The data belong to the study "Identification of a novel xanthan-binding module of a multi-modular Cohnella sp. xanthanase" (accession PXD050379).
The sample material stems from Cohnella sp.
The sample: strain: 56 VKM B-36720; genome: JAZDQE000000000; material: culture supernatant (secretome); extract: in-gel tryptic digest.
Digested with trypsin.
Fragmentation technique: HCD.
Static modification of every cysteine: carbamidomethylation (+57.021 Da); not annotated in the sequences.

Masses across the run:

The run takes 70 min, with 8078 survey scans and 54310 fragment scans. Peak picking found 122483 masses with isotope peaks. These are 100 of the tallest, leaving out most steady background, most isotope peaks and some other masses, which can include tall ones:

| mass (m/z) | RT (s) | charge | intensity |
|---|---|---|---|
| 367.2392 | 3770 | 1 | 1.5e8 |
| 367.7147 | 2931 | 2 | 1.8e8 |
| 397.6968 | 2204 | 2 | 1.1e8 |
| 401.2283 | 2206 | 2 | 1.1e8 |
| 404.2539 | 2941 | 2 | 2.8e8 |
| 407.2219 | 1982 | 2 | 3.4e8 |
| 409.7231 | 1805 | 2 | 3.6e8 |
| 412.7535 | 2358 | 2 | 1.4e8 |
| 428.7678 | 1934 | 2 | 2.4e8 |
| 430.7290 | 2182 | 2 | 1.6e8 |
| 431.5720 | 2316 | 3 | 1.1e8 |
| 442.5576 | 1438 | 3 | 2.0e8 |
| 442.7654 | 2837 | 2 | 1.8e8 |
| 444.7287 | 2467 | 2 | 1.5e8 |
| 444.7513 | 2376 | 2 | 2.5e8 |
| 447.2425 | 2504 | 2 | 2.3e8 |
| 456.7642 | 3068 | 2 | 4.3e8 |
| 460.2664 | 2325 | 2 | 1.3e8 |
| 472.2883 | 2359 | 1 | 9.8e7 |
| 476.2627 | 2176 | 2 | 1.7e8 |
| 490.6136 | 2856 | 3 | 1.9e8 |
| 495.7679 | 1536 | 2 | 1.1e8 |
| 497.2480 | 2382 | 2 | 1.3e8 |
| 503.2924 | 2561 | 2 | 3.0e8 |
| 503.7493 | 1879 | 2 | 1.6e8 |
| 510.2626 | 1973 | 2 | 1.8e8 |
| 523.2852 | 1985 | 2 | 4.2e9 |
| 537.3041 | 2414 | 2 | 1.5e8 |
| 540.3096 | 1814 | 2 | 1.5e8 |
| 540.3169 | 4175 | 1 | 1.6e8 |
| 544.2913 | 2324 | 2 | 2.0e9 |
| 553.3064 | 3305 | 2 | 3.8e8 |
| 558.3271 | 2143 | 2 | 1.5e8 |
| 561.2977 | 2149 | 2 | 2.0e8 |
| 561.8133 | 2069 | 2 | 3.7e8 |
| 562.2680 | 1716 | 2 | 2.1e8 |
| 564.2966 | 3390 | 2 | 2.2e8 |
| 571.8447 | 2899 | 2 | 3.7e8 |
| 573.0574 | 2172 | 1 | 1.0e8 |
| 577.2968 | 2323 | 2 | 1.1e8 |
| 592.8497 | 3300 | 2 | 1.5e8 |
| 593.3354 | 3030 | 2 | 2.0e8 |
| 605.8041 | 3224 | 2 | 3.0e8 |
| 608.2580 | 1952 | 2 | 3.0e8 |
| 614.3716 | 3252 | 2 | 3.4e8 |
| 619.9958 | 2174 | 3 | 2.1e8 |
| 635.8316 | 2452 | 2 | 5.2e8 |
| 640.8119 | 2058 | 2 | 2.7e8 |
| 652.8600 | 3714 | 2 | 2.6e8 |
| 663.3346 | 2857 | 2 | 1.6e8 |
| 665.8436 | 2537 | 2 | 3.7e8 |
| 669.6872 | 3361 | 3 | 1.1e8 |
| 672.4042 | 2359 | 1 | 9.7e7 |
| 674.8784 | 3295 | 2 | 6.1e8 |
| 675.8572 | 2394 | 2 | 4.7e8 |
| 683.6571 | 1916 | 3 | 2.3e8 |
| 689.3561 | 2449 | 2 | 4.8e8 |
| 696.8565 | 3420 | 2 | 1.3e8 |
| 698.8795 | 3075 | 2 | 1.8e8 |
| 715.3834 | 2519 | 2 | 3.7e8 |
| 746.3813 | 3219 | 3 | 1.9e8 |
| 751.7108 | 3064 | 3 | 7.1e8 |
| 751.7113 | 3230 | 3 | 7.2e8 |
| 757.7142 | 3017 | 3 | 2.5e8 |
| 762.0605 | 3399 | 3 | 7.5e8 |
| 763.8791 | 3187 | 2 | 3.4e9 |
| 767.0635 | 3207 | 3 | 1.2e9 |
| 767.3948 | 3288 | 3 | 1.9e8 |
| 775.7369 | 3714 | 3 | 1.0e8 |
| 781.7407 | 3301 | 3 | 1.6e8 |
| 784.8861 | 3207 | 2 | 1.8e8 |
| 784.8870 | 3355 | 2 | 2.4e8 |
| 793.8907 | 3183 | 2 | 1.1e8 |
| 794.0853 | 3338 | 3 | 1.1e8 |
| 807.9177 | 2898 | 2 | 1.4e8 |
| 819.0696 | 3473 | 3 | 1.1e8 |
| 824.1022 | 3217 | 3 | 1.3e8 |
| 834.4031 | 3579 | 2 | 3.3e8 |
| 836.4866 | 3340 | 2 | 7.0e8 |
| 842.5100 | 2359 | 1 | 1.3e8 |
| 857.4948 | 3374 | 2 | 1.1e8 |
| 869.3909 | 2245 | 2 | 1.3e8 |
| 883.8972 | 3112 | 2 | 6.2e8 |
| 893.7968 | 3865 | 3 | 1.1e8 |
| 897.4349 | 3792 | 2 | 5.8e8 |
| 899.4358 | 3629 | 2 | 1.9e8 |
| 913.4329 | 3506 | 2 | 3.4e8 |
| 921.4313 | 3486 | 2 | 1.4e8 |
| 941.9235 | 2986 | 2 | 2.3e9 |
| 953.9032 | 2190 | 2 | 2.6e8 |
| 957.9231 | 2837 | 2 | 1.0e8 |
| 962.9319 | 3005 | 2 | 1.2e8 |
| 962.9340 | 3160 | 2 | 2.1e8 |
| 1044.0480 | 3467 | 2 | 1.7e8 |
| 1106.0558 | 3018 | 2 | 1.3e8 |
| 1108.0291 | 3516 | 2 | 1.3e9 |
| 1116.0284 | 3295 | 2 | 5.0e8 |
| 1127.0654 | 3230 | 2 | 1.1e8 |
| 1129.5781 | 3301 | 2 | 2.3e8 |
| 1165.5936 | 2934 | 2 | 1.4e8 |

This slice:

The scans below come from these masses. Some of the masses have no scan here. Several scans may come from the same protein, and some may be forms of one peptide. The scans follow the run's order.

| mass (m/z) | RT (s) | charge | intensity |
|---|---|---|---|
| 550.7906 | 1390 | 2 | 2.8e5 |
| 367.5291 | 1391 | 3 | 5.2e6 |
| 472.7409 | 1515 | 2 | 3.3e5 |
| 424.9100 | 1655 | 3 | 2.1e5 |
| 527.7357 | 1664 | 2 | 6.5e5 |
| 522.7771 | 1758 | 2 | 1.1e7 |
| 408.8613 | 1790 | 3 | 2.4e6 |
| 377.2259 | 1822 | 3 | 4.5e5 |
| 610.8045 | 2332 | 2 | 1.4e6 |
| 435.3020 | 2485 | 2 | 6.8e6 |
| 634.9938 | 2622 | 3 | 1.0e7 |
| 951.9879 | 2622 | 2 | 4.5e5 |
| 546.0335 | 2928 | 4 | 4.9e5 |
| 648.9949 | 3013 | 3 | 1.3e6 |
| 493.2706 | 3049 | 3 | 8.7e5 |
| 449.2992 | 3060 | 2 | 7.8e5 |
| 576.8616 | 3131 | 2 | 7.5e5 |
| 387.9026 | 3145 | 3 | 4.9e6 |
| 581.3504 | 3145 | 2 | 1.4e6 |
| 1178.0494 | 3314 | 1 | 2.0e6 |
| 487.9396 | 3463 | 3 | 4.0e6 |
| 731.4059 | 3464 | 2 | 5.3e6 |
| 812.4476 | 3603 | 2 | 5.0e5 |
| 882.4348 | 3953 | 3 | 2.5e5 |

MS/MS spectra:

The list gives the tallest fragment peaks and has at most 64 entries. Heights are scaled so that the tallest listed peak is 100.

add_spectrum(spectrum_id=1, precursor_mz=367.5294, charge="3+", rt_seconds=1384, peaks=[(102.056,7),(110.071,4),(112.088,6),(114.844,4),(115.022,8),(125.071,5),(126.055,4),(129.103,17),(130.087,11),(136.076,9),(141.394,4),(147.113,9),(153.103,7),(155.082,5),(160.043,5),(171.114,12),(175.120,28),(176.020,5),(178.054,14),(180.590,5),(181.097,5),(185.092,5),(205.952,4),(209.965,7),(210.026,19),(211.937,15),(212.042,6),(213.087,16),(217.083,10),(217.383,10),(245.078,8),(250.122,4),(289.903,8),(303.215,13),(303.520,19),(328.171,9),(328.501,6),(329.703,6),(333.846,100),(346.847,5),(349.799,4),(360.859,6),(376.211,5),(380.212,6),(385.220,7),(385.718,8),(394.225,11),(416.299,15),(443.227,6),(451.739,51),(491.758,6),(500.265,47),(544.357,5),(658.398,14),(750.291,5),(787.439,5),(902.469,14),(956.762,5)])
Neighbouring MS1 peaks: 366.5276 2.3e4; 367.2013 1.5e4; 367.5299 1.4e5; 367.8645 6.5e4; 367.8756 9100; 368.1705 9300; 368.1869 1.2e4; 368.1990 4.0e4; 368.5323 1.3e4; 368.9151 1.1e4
Annotated peaks: 175.120 = y1+ +R; 303.215 = y2+ +K; 416.299 = y3+ +L; 544.357 = y4+ +Q; 658.398 = y5+ +N; 329.703 = y5++; 787.439 = y6+ +E; 394.225 = y6++; 902.469 = y7+ +D; 451.739 = y7++; 500.265 = y8++ +P; 333.846 = y8+++; 385.220 = y6-H2O++; 443.227 = y7-NH3++; 181.097 = b2-H2O+; 171.114 = a2+; 102.056 = imm(E); 112.088 = imm(R-NH3)
Top candidate: TPDENQLKR
Confidence: very strong, 99%
Alternatives: -

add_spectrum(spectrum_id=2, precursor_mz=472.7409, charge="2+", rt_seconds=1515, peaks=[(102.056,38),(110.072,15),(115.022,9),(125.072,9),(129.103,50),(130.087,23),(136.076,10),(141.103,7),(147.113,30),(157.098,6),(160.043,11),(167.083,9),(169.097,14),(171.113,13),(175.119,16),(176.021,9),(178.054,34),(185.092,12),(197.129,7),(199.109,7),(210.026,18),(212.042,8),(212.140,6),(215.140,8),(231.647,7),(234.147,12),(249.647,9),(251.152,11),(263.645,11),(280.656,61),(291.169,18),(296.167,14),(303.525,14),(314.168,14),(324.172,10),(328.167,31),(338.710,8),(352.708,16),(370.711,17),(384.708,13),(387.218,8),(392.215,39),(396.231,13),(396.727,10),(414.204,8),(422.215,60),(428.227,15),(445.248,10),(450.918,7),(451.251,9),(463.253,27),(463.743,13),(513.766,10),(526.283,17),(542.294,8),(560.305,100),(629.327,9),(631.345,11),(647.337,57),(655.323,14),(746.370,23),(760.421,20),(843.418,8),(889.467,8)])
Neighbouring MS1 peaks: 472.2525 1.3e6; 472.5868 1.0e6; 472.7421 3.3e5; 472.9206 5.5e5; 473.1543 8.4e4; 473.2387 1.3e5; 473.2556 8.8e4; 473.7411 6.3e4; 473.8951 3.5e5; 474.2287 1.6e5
Against scan 1, this peptide measures about 156.10 Da lighter. Moved by the same mass, divided by the ion's charge: scan 1's y2+ to 147.113 (y1+ here), y6+ to 631.345 (y5+ here), y7+ to 746.370 (y6+ here), y8++ to 422.215 (y7++ here).
Annotated peaks: 147.113 = y1+ +K; 631.345 = y5+; 746.370 = y6+ +D; 843.418 = y7+ +P; 422.215 = y7++; 199.109 = b2+ +TP; 129.103 = y1-H2O+; 130.087 = y1-NH3+; 171.113 = a2+; 102.056 = imm(E)
Top candidate: TPDENQLK
Confidence: moderate, 70%
Alternatives: something unlisted [very weak, 30%]

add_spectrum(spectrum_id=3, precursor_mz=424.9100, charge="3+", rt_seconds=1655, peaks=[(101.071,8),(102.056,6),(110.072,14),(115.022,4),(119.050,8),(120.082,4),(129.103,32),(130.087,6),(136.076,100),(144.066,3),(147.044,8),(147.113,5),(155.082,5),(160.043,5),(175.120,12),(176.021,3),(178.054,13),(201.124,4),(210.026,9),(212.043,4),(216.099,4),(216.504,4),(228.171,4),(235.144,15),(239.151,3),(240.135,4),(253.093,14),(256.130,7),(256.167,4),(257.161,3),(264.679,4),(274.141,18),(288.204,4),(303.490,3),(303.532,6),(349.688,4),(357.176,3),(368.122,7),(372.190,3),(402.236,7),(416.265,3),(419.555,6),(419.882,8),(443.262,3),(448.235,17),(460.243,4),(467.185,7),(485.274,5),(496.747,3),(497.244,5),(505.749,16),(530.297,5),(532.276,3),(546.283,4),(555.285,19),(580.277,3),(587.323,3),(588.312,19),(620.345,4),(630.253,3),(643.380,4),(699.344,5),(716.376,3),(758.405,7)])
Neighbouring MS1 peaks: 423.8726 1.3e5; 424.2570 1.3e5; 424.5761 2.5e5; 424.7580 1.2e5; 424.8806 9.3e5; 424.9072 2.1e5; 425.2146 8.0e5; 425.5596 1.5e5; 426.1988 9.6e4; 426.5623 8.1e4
Annotated peaks: 175.120 = y1+ +R; 288.204 = y2+ +L; 416.265 = y3+ +Q; 588.312 = y5+ +GD; 716.376 = y6+ +Q; 228.171 = b2+ +VK; 443.262 = b4+ +SQ; 699.344 = y6-NH3+; 101.071 = imm(Q)
Top candidate: VKSQIQGDQLR selected as M+1
Confidence: strong, 90%
Alternatives: -

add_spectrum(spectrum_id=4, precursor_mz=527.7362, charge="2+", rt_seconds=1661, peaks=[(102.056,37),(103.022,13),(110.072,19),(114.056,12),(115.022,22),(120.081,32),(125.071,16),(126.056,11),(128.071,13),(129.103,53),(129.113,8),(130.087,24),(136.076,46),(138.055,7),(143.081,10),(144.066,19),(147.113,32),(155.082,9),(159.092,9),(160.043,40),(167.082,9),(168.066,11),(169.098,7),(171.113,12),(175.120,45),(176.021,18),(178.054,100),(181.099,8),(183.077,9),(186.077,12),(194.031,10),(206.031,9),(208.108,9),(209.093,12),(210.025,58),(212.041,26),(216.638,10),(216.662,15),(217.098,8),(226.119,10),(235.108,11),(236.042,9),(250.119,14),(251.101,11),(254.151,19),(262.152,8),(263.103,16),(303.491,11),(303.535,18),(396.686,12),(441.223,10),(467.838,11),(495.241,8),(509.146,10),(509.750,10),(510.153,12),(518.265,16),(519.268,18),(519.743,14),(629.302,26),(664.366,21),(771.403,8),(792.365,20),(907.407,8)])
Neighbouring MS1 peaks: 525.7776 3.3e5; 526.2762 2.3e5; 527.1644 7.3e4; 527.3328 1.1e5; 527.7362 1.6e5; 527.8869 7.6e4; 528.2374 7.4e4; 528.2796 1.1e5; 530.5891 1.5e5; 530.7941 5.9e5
Annotated peaks: 175.120 = y1+ +R; 441.223 = y3+ +HE; 629.302 = y5+ +ST; 792.365 = y6+ +Y; 396.686 = y6++; 263.103 = b2+ +FD; 235.108 = a2+; 102.056 = imm(E); 110.072 = imm(H); 120.081 = imm(F); 129.113 = imm(R); 136.076 = imm(Y)
Top candidate: FDYSTHER
Confidence: strong, 95%
Alternatives: -

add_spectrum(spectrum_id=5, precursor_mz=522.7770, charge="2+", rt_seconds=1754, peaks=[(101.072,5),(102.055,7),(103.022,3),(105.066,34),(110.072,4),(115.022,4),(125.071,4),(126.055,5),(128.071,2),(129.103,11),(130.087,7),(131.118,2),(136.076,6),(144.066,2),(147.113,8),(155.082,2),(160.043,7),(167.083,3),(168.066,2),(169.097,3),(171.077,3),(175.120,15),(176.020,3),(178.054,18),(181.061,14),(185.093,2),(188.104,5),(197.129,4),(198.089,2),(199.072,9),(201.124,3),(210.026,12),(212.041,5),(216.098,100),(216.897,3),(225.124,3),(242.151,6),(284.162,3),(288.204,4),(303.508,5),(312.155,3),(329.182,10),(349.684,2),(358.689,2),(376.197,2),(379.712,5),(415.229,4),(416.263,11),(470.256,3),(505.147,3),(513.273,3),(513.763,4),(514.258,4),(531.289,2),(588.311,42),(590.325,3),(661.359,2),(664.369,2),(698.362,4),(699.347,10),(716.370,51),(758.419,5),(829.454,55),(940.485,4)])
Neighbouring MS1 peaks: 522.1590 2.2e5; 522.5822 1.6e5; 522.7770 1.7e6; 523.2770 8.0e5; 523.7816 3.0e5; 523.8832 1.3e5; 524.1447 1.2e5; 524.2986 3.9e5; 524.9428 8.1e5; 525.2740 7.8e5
Annotated peaks: 175.120 = y1+ +R; 288.204 = y2+ +L; 416.263 = y3+ +Q; 531.289 = y4+ +D; 588.311 = y5+ +G; 716.370 = y6+ +Q; 358.689 = y6++; 829.454 = y7+ +I; 415.229 = y7++; 216.098 = b2+ +SQ; 329.182 = b3+ +I; 514.258 = b5+ +QG; 698.362 = y6-H2O+; 699.347 = y6-NH3+; 349.684 = y6-H2O++; 940.485 = y8-NH3+; 470.256 = y8-H2O++; 198.089 = b2-H2O+; 199.072 = b2-NH3+; 312.155 = b3-NH3+; 188.104 = a2+; 242.151 = int QI; 101.072 = imm(Q)
Top candidate: SQIQGDQLR
Confidence: very strong, 99%
Alternatives: -

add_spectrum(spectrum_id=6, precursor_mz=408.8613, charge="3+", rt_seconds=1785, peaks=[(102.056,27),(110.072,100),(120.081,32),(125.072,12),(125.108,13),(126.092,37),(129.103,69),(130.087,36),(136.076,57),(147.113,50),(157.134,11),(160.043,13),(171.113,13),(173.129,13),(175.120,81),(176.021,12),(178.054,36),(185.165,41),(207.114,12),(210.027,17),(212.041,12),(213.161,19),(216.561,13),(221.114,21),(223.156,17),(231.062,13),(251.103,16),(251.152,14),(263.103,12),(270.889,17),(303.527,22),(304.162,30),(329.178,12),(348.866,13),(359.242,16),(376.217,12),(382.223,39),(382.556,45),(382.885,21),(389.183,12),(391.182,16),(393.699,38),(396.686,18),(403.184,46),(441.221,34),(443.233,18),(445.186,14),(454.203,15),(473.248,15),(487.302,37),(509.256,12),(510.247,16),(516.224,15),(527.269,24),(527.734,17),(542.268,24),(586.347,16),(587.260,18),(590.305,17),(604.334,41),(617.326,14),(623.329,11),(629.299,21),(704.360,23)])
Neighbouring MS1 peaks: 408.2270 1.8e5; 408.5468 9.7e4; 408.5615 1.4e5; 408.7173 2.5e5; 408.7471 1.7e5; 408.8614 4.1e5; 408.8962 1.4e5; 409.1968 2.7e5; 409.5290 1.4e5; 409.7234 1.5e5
Compared with scan 4, this peptide measures about 170.10 Da heavier. Recurring here: scan 4's y1+, y3+, y5+ and y6++.
Annotated peaks: 175.120 = y1+ +R; 304.162 = y2+ +E; 441.221 = y3+ +H; 221.114 = y3++; 542.268 = y4+ +T; 629.299 = y5+ +S; 396.686 = y6++ +Y; 454.203 = y7++ +D; 527.734 = y8++ +F; 171.113 = b1+ +(+42.01)-K; 403.184 = prec-NH3+++; 102.056 = imm(E); 110.072 = imm(H); 120.081 = imm(F); 136.076 = imm(Y)
Top candidate: (+42.01)-KFDYSTHER
Confidence: moderate, 80%
Alternatives: something unlisted [very weak, 20%]

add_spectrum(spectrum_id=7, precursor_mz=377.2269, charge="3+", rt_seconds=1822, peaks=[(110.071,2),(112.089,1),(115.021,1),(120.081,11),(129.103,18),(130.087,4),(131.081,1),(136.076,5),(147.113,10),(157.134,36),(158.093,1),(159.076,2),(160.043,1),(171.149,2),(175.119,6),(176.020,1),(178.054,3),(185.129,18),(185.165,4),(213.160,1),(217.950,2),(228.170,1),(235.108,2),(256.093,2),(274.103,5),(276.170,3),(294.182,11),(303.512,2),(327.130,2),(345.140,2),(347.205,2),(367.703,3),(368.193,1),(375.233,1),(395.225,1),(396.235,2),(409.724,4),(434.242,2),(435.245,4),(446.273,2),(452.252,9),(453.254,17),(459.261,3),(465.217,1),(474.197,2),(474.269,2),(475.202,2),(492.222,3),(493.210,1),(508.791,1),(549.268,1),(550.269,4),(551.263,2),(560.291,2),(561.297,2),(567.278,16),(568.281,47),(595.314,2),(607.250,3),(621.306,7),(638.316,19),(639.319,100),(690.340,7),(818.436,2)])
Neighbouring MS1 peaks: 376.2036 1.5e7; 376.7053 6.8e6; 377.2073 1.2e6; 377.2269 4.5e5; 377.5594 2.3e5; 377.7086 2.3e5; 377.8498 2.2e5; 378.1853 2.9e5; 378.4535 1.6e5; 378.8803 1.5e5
Annotated peaks: 175.119 = y1+ +R; 276.170 = y2+ +T; 347.205 = y3+ +A; 446.273 = y4+ +V; 561.297 = y5+ +D; 690.340 = y6+ +E; 818.436 = y7+ +K; 409.724 = y7++; 459.261 = y8++ +V; 508.791 = y9++ +V; 213.160 = b2+ +IV; 158.093 = y1-NH3+; 185.165 = a2+; 112.089 = imm(R-NH3)
Top candidate: IVVKEDVATR
Confidence: strong, 90%
Alternatives: -

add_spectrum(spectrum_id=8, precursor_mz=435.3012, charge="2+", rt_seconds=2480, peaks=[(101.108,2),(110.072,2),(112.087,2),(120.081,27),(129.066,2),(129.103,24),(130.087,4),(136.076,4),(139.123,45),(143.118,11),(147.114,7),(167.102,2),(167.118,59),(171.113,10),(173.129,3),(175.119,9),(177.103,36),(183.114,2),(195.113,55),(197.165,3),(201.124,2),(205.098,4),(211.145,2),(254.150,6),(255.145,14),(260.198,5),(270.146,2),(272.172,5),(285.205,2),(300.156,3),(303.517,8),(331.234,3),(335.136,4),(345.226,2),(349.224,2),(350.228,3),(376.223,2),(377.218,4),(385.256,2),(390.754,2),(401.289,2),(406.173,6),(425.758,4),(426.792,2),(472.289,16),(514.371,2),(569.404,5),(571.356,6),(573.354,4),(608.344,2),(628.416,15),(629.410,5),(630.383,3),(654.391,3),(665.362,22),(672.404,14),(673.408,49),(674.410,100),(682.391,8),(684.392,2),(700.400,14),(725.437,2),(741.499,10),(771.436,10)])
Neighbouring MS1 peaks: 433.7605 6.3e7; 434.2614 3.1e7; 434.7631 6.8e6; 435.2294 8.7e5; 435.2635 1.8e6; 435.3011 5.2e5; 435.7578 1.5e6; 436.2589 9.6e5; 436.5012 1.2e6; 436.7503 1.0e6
Annotated peaks: 175.119 = y1+ +R; 401.289 = y3+ +LI; 514.371 = y4+ +I; 628.416 = y5+ +N; 741.499 = y6+ +I; 101.108 = a1+; 426.792 = prec-NH3++; 112.087 = imm(R-NH3)
Top candidate: KINILIR
Confidence: strong, 90%
Alternatives: -

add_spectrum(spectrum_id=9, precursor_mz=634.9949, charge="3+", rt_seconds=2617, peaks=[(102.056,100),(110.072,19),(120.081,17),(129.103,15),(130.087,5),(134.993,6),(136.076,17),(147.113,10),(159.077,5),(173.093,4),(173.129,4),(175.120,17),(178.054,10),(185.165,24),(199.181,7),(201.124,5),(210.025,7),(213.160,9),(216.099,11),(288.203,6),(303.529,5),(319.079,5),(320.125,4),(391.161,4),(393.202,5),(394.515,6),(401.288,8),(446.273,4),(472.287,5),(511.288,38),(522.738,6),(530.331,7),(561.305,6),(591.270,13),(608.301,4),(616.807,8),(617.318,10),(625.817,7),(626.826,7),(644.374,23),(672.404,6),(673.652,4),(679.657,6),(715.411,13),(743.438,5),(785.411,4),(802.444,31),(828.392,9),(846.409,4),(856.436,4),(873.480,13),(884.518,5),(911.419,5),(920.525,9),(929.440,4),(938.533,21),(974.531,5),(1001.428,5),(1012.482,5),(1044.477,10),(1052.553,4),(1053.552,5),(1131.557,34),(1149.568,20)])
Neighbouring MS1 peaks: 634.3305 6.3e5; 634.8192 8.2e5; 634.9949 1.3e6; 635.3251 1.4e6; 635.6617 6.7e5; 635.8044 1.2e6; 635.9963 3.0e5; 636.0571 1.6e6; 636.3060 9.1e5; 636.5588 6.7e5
Annotated peaks: 175.120 = y1+ +R; 288.203 = y2+ +L; 401.288 = y3+ +L; 530.331 = y4+ +E; 644.374 = y5+ +N; 715.411 = y6+ +A; 802.444 = y7+ +S; 873.480 = y8+ +A; 974.531 = y9+ +T; 213.160 = b2+ +LV; 608.301 = b5+ +EEH; 828.392 = b7+ +GY; 929.440 = b8+ +T; 785.411 = y7-NH3+; 1012.482 = b9-H2O+; 185.165 = a2+; 102.056 = imm(E); 110.072 = imm(H); 136.076 = imm(Y)
Top candidate: LVEEHGYTTASANELLR
Confidence: very strong, 99%
Alternatives: -

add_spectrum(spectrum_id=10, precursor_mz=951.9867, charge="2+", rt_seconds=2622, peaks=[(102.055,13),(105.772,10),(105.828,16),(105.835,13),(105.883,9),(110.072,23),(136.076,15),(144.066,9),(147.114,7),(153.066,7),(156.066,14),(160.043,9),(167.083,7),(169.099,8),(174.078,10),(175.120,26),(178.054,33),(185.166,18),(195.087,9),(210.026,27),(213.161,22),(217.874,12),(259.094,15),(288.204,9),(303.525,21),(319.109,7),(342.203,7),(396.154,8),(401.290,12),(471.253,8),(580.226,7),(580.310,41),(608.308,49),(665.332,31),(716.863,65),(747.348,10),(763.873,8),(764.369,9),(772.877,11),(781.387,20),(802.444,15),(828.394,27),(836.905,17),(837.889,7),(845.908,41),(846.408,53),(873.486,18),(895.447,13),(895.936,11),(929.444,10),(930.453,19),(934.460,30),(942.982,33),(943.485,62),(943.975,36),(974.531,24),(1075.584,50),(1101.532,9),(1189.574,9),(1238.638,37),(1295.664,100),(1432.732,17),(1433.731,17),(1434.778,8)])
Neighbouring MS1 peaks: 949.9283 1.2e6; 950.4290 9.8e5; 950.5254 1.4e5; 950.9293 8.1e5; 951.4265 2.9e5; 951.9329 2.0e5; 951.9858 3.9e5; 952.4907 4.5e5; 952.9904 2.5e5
Same neutral mass as scan 9, at another charge and at about the same time. Recurring here: scan 9's b7+, b8+, y1+, y2+, y3+, y7+, y8+ and y9+.
Annotated peaks: 175.120 = y1+ +R; 288.204 = y2+ +L; 401.290 = y3+ +L; 802.444 = y7+; 873.486 = y8+ +A; 974.531 = y9+ +T; 1075.584 = y10+ +T; 1238.638 = y11+ +Y; 1295.664 = y12+ +G; 1432.732 = y13+ +H; 716.863 = y13++; 781.387 = y14++ +E; 845.908 = y15++ +E; 895.447 = y16++ +V; 213.161 = b2+ +LV; 342.203 = b3+ +E; 471.253 = b4+ +E; 608.308 = b5+ +H; 665.332 = b6+ +G; 828.394 = b7+ +Y; 929.444 = b8+ +T; 1101.532 = b10+ +TA; 772.877 = y14-NH3++; 836.905 = y15-H2O++; 185.166 = a2+; 580.310 = a5+; 942.982 = prec-H2O++; 943.485 = prec-NH3++; 195.087 = int HG; 259.094 = int EE; 396.154 = int EEH; 102.055 = imm(E); 110.072 = imm(H); 136.076 = imm(Y); 846.408 = y15++ iso1; 1433.731 = y13+ iso1
Top candidate: LVEEHGYTTASANELLR
Confidence: very strong, 99%
Alternatives: -

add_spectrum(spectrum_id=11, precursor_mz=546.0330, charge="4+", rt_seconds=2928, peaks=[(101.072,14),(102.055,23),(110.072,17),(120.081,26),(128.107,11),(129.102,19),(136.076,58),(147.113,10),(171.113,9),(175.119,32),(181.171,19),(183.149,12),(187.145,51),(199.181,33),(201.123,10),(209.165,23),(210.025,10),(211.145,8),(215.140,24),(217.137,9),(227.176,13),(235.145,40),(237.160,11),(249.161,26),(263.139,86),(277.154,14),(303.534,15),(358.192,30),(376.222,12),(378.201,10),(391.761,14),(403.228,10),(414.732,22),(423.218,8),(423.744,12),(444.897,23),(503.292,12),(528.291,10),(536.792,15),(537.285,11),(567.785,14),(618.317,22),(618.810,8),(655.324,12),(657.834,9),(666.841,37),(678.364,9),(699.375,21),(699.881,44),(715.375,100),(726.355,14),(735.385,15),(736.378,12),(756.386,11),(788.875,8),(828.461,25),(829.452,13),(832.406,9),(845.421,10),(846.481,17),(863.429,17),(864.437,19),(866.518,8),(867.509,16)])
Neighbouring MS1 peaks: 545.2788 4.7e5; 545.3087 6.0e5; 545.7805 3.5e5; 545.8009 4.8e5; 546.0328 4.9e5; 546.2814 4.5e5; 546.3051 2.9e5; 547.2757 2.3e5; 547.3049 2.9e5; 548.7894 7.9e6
Annotated peaks: 175.119 = y1+ +R; 403.228 = y3+ +ID; 655.324 = y5+ +HD; 726.355 = y6+ +A; 863.429 = y7+ +H; 567.785 = y10++ +TGL; 618.317 = y11++ +T; 666.841 = y12++ +P; 444.897 = y12+++; 788.875 = y14++ +DE; 845.421 = y15++ +L; 215.140 = b2+ +TL; 378.201 = b3+ +Y; 657.834 = y12-H2O++; 187.145 = a2+; 102.055 = imm(E); 110.072 = imm(H); 136.076 = imm(Y); 864.437 = y7+ iso1
Top candidate: TLYILDEPTTGLHAHDIDR selected as M+1
Confidence: very strong, 99%
Alternatives: -

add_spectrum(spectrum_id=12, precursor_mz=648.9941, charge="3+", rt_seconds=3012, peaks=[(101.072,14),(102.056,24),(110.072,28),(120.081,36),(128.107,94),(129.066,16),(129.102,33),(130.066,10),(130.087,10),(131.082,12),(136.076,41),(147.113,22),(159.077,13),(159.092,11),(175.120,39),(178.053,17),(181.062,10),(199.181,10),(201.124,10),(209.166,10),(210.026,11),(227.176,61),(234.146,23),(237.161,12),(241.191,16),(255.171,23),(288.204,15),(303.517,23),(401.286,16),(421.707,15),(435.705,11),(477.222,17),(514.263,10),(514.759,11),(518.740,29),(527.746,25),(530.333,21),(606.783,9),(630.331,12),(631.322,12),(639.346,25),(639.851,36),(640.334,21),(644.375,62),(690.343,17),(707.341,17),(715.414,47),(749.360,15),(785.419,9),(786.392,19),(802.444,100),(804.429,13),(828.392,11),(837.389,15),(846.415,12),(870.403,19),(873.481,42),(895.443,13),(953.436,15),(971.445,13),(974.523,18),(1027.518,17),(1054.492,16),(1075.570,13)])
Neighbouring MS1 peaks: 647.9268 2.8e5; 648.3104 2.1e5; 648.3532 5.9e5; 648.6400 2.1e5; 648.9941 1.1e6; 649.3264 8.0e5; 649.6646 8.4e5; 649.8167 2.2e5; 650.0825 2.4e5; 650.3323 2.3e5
Compared with scan 9, this peptide measures about 42.00 Da heavier. Shared peaks include that scan's y2+, y3+, y4+, y5+, y6+, y7+, y8+ and y9+. Moved by the same mass: that scan's b7+ to 870.403, b8+ to 971.445.
Annotated peaks: 175.120 = y1+ +R; 288.204 = y2+ +L; 401.286 = y3+ +L; 530.333 = y4+ +E; 644.375 = y5+ +N; 715.414 = y6+ +A; 802.444 = y7+ +S; 873.481 = y8+ +A; 974.523 = y9+ +T; 1075.570 = y10+ +T; 895.443 = y16++; 255.171 = b2+ +(+42.01)-LV; 707.341 = b6+; 870.403 = b7+ +Y; 435.705 = b7++; 971.445 = b8+ +T; 785.419 = y7-NH3+; 837.389 = y15-NH3++; 237.161 = b2-H2O+; 953.436 = b8-H2O+; 477.222 = b8-H2O++; 1054.492 = b9-H2O+; 527.746 = b9-H2O++; 606.783 = b11-H2O++; 128.107 = a1+; 227.176 = a2+; 131.082 = int AS-CO; 159.077 = int AS; 102.056 = imm(E); 110.072 = imm(H); 136.076 = imm(Y)
Top candidate: (+42.01)-LVEEHGYTTASANELLR
Confidence: moderate, 80%
Alternatives: something unlisted [very weak, 20%]

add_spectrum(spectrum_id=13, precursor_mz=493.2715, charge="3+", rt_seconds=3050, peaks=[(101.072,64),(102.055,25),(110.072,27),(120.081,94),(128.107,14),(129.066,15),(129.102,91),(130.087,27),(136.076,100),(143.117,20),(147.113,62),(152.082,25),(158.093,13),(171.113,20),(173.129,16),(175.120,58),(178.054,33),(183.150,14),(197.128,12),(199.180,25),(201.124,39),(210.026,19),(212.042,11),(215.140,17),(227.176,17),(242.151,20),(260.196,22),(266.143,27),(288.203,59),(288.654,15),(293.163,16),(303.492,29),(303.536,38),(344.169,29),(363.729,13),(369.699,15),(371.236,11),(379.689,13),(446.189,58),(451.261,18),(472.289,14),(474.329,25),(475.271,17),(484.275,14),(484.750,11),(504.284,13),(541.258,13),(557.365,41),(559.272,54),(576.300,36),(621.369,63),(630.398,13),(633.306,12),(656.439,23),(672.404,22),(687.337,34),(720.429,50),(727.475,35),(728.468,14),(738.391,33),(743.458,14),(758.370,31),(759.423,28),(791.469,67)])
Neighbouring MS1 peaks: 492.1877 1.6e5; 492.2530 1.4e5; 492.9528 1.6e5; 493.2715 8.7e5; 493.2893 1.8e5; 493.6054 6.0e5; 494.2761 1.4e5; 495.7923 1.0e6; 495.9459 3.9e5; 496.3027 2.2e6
Annotated peaks: 147.113 = y1+ +K; 260.196 = y2+ +L; 720.429 = y6+; 791.469 = y7+ +A; 446.189 = b4+; 559.272 = b5+ +L; 687.337 = b6+ +Q; 344.169 = b6++; 758.370 = b7+ +A; 379.689 = b7++; 129.102 = y1-H2O+; 130.087 = y1-NH3+; 656.439 = y6-CH4SO+; 727.475 = y7-CH4SO+; 451.261 = y8-H2O++; 541.258 = b5-H2O+; 101.072 = imm(Q)
Top candidate: SKDDLQAIM(+15.99)SLLK
Confidence: very strong, 99%
Alternatives: -

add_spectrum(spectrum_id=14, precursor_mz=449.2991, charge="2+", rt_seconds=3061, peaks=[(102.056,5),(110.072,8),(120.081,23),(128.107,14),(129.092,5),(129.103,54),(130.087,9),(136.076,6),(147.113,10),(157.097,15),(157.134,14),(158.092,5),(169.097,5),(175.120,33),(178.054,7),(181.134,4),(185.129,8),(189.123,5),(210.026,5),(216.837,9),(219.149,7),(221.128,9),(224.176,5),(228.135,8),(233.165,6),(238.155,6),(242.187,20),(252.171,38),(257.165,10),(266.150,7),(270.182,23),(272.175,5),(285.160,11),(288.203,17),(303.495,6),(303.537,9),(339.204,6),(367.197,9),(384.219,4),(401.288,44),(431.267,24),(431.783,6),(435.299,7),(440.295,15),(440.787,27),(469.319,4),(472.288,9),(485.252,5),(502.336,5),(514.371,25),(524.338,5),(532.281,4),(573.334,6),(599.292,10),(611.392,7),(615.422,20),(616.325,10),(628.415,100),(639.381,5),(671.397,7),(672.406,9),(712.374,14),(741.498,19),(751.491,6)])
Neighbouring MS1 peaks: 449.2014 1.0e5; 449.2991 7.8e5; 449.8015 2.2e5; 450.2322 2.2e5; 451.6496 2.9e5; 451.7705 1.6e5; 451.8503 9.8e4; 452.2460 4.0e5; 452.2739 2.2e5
Relative to scan 8, the neutral mass is about 28.00 Da heavier. The peaks in common include that scan's y1+, y3+, y4+, y5+ and y6+.
Annotated peaks: 175.120 = y1+ +R; 288.203 = y2+ +I; 401.288 = y3+ +L; 514.371 = y4+ +I; 628.415 = y5+ +N; 741.498 = y6+ +I; 157.097 = b1+ +(+27.99)-K; 270.182 = b2+ +I; 158.092 = y1-NH3+; 611.392 = y5-NH3+; 252.171 = b2-H2O+; 367.197 = b3-NH3+; 129.103 = a1+; 242.187 = a2+; 440.295 = prec-H2O++; 440.787 = prec-NH3++; 228.135 = int IN
Top candidate: (+27.99)-KINILIR
Confidence: strong, 90%
Alternatives: -

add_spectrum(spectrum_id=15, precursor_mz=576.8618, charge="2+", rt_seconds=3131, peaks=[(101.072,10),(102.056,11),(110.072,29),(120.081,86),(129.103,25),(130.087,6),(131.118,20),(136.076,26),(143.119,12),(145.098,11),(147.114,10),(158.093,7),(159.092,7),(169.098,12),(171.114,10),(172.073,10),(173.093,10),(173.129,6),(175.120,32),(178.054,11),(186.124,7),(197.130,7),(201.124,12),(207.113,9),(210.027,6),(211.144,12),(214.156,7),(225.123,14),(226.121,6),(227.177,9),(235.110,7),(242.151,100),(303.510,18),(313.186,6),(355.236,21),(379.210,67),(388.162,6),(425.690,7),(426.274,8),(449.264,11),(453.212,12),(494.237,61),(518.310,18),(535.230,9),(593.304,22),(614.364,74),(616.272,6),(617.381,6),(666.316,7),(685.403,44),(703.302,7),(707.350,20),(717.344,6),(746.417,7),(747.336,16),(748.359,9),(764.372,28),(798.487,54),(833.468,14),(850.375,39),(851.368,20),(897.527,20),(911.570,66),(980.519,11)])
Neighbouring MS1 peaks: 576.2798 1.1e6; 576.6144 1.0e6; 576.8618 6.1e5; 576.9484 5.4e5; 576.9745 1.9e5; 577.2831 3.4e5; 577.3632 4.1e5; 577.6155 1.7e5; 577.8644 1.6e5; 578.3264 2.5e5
Annotated peaks: 175.120 = y1+ +R; 614.364 = y6+; 685.403 = y7+ +A; 798.487 = y8+ +L; 911.570 = y9+ +I; 242.151 = b2+ +LQ; 355.236 = b3+ +I; 158.093 = y1-NH3+; 225.123 = b2-NH3+; 214.156 = a2+; 426.274 = int QILA; 101.072 = imm(Q)
Top candidate: LQILAPVVSGR
Confidence: strong, 90%
Alternatives: -

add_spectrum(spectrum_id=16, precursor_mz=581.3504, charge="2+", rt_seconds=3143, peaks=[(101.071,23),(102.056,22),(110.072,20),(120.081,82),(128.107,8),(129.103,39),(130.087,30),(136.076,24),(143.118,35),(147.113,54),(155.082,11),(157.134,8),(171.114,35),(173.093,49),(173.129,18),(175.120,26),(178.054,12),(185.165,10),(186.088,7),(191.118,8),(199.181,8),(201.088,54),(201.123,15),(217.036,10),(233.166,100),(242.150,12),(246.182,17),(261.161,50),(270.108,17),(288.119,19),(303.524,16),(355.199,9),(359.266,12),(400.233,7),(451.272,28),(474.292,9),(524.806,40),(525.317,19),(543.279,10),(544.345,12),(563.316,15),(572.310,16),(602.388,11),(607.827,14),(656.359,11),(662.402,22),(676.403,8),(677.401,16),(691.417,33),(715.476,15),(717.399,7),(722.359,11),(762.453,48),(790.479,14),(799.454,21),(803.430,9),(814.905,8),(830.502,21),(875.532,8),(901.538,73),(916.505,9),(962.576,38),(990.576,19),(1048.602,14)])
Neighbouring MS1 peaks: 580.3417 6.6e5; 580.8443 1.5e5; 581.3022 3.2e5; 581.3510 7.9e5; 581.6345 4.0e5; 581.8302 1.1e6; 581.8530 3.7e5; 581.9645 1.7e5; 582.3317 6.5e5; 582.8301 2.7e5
Annotated peaks: 147.113 = y1+ +K; 246.182 = y2+ +V; 359.266 = y3+ +I; 474.292 = y4+ +D; 602.388 = y5+ +K; 715.476 = y6+ +L; 830.502 = y7+ +D; 901.538 = y8+ +A; 451.272 = y8++; 1048.602 = y9+ +F; 524.806 = y9++; 261.161 = b2+ +LF; 803.430 = b7+; 129.103 = y1-H2O+; 130.087 = y1-NH3+; 233.166 = a2+; 120.081 = imm(F)
Top candidate: LFADLKDIVK
Confidence: very strong, 99%
Alternatives: -

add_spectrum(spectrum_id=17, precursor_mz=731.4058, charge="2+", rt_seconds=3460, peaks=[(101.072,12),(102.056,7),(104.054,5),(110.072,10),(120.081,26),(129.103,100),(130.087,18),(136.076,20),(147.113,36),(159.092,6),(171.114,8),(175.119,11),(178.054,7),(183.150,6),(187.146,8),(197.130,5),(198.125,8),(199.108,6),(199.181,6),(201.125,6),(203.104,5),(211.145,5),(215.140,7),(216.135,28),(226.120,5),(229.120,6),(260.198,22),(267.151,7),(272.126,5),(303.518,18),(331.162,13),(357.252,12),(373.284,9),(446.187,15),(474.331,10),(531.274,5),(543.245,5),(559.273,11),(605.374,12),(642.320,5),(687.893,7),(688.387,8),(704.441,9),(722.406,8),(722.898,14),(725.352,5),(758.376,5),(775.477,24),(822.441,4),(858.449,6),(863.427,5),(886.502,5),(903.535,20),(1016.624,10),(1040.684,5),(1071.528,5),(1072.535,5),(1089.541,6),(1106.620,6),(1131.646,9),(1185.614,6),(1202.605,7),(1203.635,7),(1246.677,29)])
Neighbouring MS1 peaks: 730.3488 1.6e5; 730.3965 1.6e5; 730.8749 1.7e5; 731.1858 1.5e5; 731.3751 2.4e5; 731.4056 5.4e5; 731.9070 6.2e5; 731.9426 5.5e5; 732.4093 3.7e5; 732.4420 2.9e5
Against scan 13, this peptide measures about 16.00 Da lighter. Recurring here: scan 13's b4+, b5+, b7+, y1+ and y2+. Moved by the same mass: scan 13's y6+ to 704.441, y7+ to 775.477.
Annotated peaks: 147.113 = y1+ +K; 260.198 = y2+ +L; 373.284 = y3+ +L; 704.441 = y6+ +IMS; 775.477 = y7+ +A; 903.535 = y8+ +Q; 1016.624 = y9+ +L; 1131.646 = y10+ +D; 1246.677 = y11+ +D; 687.893 = y12++ +K; 216.135 = b2+ +SK; 331.162 = b3+ +D; 446.187 = b4+ +D; 559.273 = b5+ +L; 758.376 = b7+ +QA; 1202.605 = b11+; 129.103 = y1-H2O+; 130.087 = y1-NH3+; 886.502 = y8-NH3+; 198.125 = b2-H2O+; 199.108 = b2-NH3+; 1071.528 = b10-H2O+; 722.406 = prec-H2O++; 722.898 = prec-NH3++; 201.125 = int SL; 229.120 = int DL; 101.072 = imm(Q); 104.054 = imm(M); 1072.535 = b10-H2O+ iso1
Top candidate: SKDDLQAIMSLLK
Confidence: very strong, 99%
Alternatives: -

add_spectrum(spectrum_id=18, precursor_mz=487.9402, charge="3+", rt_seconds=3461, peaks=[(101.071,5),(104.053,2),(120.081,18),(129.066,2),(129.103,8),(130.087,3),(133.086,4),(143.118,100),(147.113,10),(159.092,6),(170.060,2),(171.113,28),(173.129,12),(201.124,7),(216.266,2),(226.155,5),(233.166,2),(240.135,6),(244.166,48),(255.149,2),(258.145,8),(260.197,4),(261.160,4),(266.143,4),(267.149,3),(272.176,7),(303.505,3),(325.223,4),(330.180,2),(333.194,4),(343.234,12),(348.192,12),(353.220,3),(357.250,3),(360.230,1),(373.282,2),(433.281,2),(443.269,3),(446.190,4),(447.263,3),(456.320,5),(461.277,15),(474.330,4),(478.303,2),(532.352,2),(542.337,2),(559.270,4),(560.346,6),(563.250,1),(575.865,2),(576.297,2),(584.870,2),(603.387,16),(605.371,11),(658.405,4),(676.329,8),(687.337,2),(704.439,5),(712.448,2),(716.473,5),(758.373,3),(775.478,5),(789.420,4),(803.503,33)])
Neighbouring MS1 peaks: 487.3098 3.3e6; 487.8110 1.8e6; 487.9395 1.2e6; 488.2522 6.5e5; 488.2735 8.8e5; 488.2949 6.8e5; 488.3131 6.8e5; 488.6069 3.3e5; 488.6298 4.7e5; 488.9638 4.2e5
The same neutral mass as scan 17, in a different charge state and at about the same time. Shared peaks include scan 17's b4+, b5+, b7+, y1+, y2+, y3+, y6+ and y7+.
Annotated peaks: 147.113 = y1+ +K; 260.197 = y2+ +L; 373.282 = y3+ +L; 704.439 = y6+ +IMS; 775.478 = y7+ +A; 446.190 = b4+; 559.270 = b5+ +L; 687.337 = b6+ +Q; 758.373 = b7+ +A; 129.103 = y1-H2O+; 130.087 = y1-NH3+; 443.269 = y8-H2O++; 101.071 = imm(Q); 104.053 = imm(M)
Top candidate: SKDDLQAIMSLLK
Confidence: strong, 90%
Alternatives: -

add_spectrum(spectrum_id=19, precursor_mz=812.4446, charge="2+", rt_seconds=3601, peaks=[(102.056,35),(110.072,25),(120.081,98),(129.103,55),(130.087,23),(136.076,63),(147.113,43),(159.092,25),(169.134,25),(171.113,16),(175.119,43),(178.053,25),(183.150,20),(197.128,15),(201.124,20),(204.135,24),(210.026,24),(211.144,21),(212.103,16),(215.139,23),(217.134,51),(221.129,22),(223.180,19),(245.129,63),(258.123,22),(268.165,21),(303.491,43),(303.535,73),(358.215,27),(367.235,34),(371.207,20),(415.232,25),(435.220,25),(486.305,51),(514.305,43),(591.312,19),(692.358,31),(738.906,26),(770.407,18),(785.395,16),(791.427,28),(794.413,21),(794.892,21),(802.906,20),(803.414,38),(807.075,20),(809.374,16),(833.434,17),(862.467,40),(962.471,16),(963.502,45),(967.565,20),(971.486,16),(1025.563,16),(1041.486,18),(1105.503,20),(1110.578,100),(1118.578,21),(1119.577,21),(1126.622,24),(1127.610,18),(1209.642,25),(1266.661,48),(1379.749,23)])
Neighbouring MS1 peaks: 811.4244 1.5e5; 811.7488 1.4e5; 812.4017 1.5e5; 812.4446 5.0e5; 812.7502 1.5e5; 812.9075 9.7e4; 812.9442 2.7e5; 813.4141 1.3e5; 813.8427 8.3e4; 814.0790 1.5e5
Annotated peaks: 147.113 = y1+ +K; 204.135 = y2+ +G; 435.220 = y5+ +SGS; 591.312 = y7+ +GV; 692.358 = y8+ +T; 791.427 = y9+ +V; 862.467 = y10+ +A; 963.502 = y11+ +T; 1110.578 = y12+ +F; 1209.642 = y13+ +V; 1266.661 = y14+ +G; 1379.749 = y15+ +L; 738.906 = y16++ +P; 245.129 = b2+ +FP; 358.215 = b3+ +L; 415.232 = b4+ +G; 514.305 = b5+ +V; 129.103 = y1-H2O+; 130.087 = y1-NH3+; 217.134 = a2+; 486.305 = a5+; 171.113 = int LG; 183.150 = int PL-CO; 201.124 = int VT; 211.144 = int PL; 268.165 = int PLG; 367.235 = int PLGV; 120.081 = imm(F)
Top candidate: FPLGVFTAVTGVSGSGK
Confidence: very strong, 99%
Alternatives: -

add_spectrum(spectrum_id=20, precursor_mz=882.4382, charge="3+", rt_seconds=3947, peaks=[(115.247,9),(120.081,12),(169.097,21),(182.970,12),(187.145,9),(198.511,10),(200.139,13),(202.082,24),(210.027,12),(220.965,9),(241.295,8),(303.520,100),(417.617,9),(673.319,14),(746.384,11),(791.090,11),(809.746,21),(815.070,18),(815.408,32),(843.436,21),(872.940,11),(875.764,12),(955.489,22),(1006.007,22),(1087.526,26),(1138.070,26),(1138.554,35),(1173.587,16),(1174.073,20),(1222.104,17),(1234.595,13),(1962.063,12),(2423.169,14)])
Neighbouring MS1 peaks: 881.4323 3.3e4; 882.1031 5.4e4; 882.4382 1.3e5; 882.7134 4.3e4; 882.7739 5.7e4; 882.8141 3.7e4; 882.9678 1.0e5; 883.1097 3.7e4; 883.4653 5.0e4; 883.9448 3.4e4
Annotated peaks: 746.384 = y13++; 955.489 = y17++; 1006.007 = y18++ +T; 1087.526 = y19++ +Y; 1138.070 = y20++ +T; 1173.587 = y21++ +A; 1222.104 = y22++ +P; 815.070 = y22+++; 202.082 = b2+ +SN; 200.139 = y2-H2O+; 120.081 = imm(F); 815.408 = y22+++ iso1
Top candidate: SNPATYTGVFDDIRDVFAITNEAK selected as M+1
Confidence: strong, 90%
Alternatives: -

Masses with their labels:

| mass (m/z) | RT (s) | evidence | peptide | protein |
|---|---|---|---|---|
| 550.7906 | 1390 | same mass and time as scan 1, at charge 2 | TPDENQLKR | PrkA family serine protein kinase (A0ABT6TCZ9) |
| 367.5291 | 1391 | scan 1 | TPDENQLKR | PrkA family serine protein kinase (A0ABT6TCZ9) |
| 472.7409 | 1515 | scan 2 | TPDENQLK (uncertain) | PrkA family serine protein kinase (A0ABT6TCZ9), if the peptide is right |
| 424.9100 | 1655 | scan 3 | VKSQIQGDQLR selected as M+1 | Nucleotide-binding protein KB449_14280 (A0ABT6TH32) |
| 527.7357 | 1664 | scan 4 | FDYSTHER | PrkA family serine protein kinase (A0ABT6TCZ9) |
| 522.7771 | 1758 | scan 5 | SQIQGDQLR | Nucleotide-binding protein KB449_14280 (A0ABT6TH32) |
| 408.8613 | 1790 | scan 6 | (+42.01)-KFDYSTHER (uncertain) | PrkA family serine protein kinase (A0ABT6TCZ9), if the peptide is right |
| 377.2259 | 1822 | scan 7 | IVVKEDVATR | uvrA |
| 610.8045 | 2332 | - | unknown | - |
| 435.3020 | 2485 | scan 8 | KINILIR | Nucleotide-binding protein KB449_14280 (A0ABT6TH32) |
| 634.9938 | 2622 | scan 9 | LVEEHGYTTASANELLR | PrkA family serine protein kinase (A0ABT6TCZ9) |
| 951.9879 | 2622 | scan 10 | LVEEHGYTTASANELLR | PrkA family serine protein kinase (A0ABT6TCZ9) |
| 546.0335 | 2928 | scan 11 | TLYILDEPTTGLHAHDIDR selected as M+1 | uvrA |
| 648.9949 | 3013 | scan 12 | (+42.01)-LVEEHGYTTASANELLR (uncertain) | PrkA family serine protein kinase (A0ABT6TCZ9), if the peptide is right |
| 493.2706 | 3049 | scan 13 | SKDDLQAIM(+15.99)SLLK | Nucleotide-binding protein KB449_14280 (A0ABT6TH32) |
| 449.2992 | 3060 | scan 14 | (+27.99)-KINILIR | Nucleotide-binding protein KB449_14280 (A0ABT6TH32) |
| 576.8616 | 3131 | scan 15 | LQILAPVVSGR | uvrA |
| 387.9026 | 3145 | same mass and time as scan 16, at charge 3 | LFADLKDIVK | PrkA family serine protein kinase (A0ABT6TCZ9) |
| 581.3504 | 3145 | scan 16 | LFADLKDIVK | PrkA family serine protein kinase (A0ABT6TCZ9) |
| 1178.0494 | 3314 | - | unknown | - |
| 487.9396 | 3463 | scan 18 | SKDDLQAIMSLLK | Nucleotide-binding protein KB449_14280 (A0ABT6TH32) |
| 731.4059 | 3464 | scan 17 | SKDDLQAIMSLLK | Nucleotide-binding protein KB449_14280 (A0ABT6TH32) |
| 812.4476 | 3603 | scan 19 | FPLGVFTAVTGVSGSGK | uvrA |
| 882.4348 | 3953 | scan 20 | SNPATYTGVFDDIRDVFAITNEAK selected as M+1 | uvrA |

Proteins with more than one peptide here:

- Scans 1, 4, 9, 10 and 16: 4 peptides of PrkA family serine protein kinase (KB449_06955, A0ABT6TCZ9, Cohnella hashimotonis). These scans cover residues 559-566, 575-584, 591-599 and 607-623 of its 631 residues. Scans 2, 6 and 12 may belong here too.
- Scans 3, 5, 8, 13, 14, 17 and 18: 4 peptides of Nucleotide-binding protein KB449_14280 (KB449_14280, A0ABT6TH32, Cohnella hashimotonis). These scans cover residues 110-116, 122-132 and 137-149 of its 163 residues.
- Scans 7, 11, 15, 19 and 20: 5 peptides of UvrABC system protein A (uvrA, A0ABT6TU61, Cohnella hashimotonis). These scans cover residues 150-160, 209-218, 629-645, 697-720 and 850-868 of its 954 residues.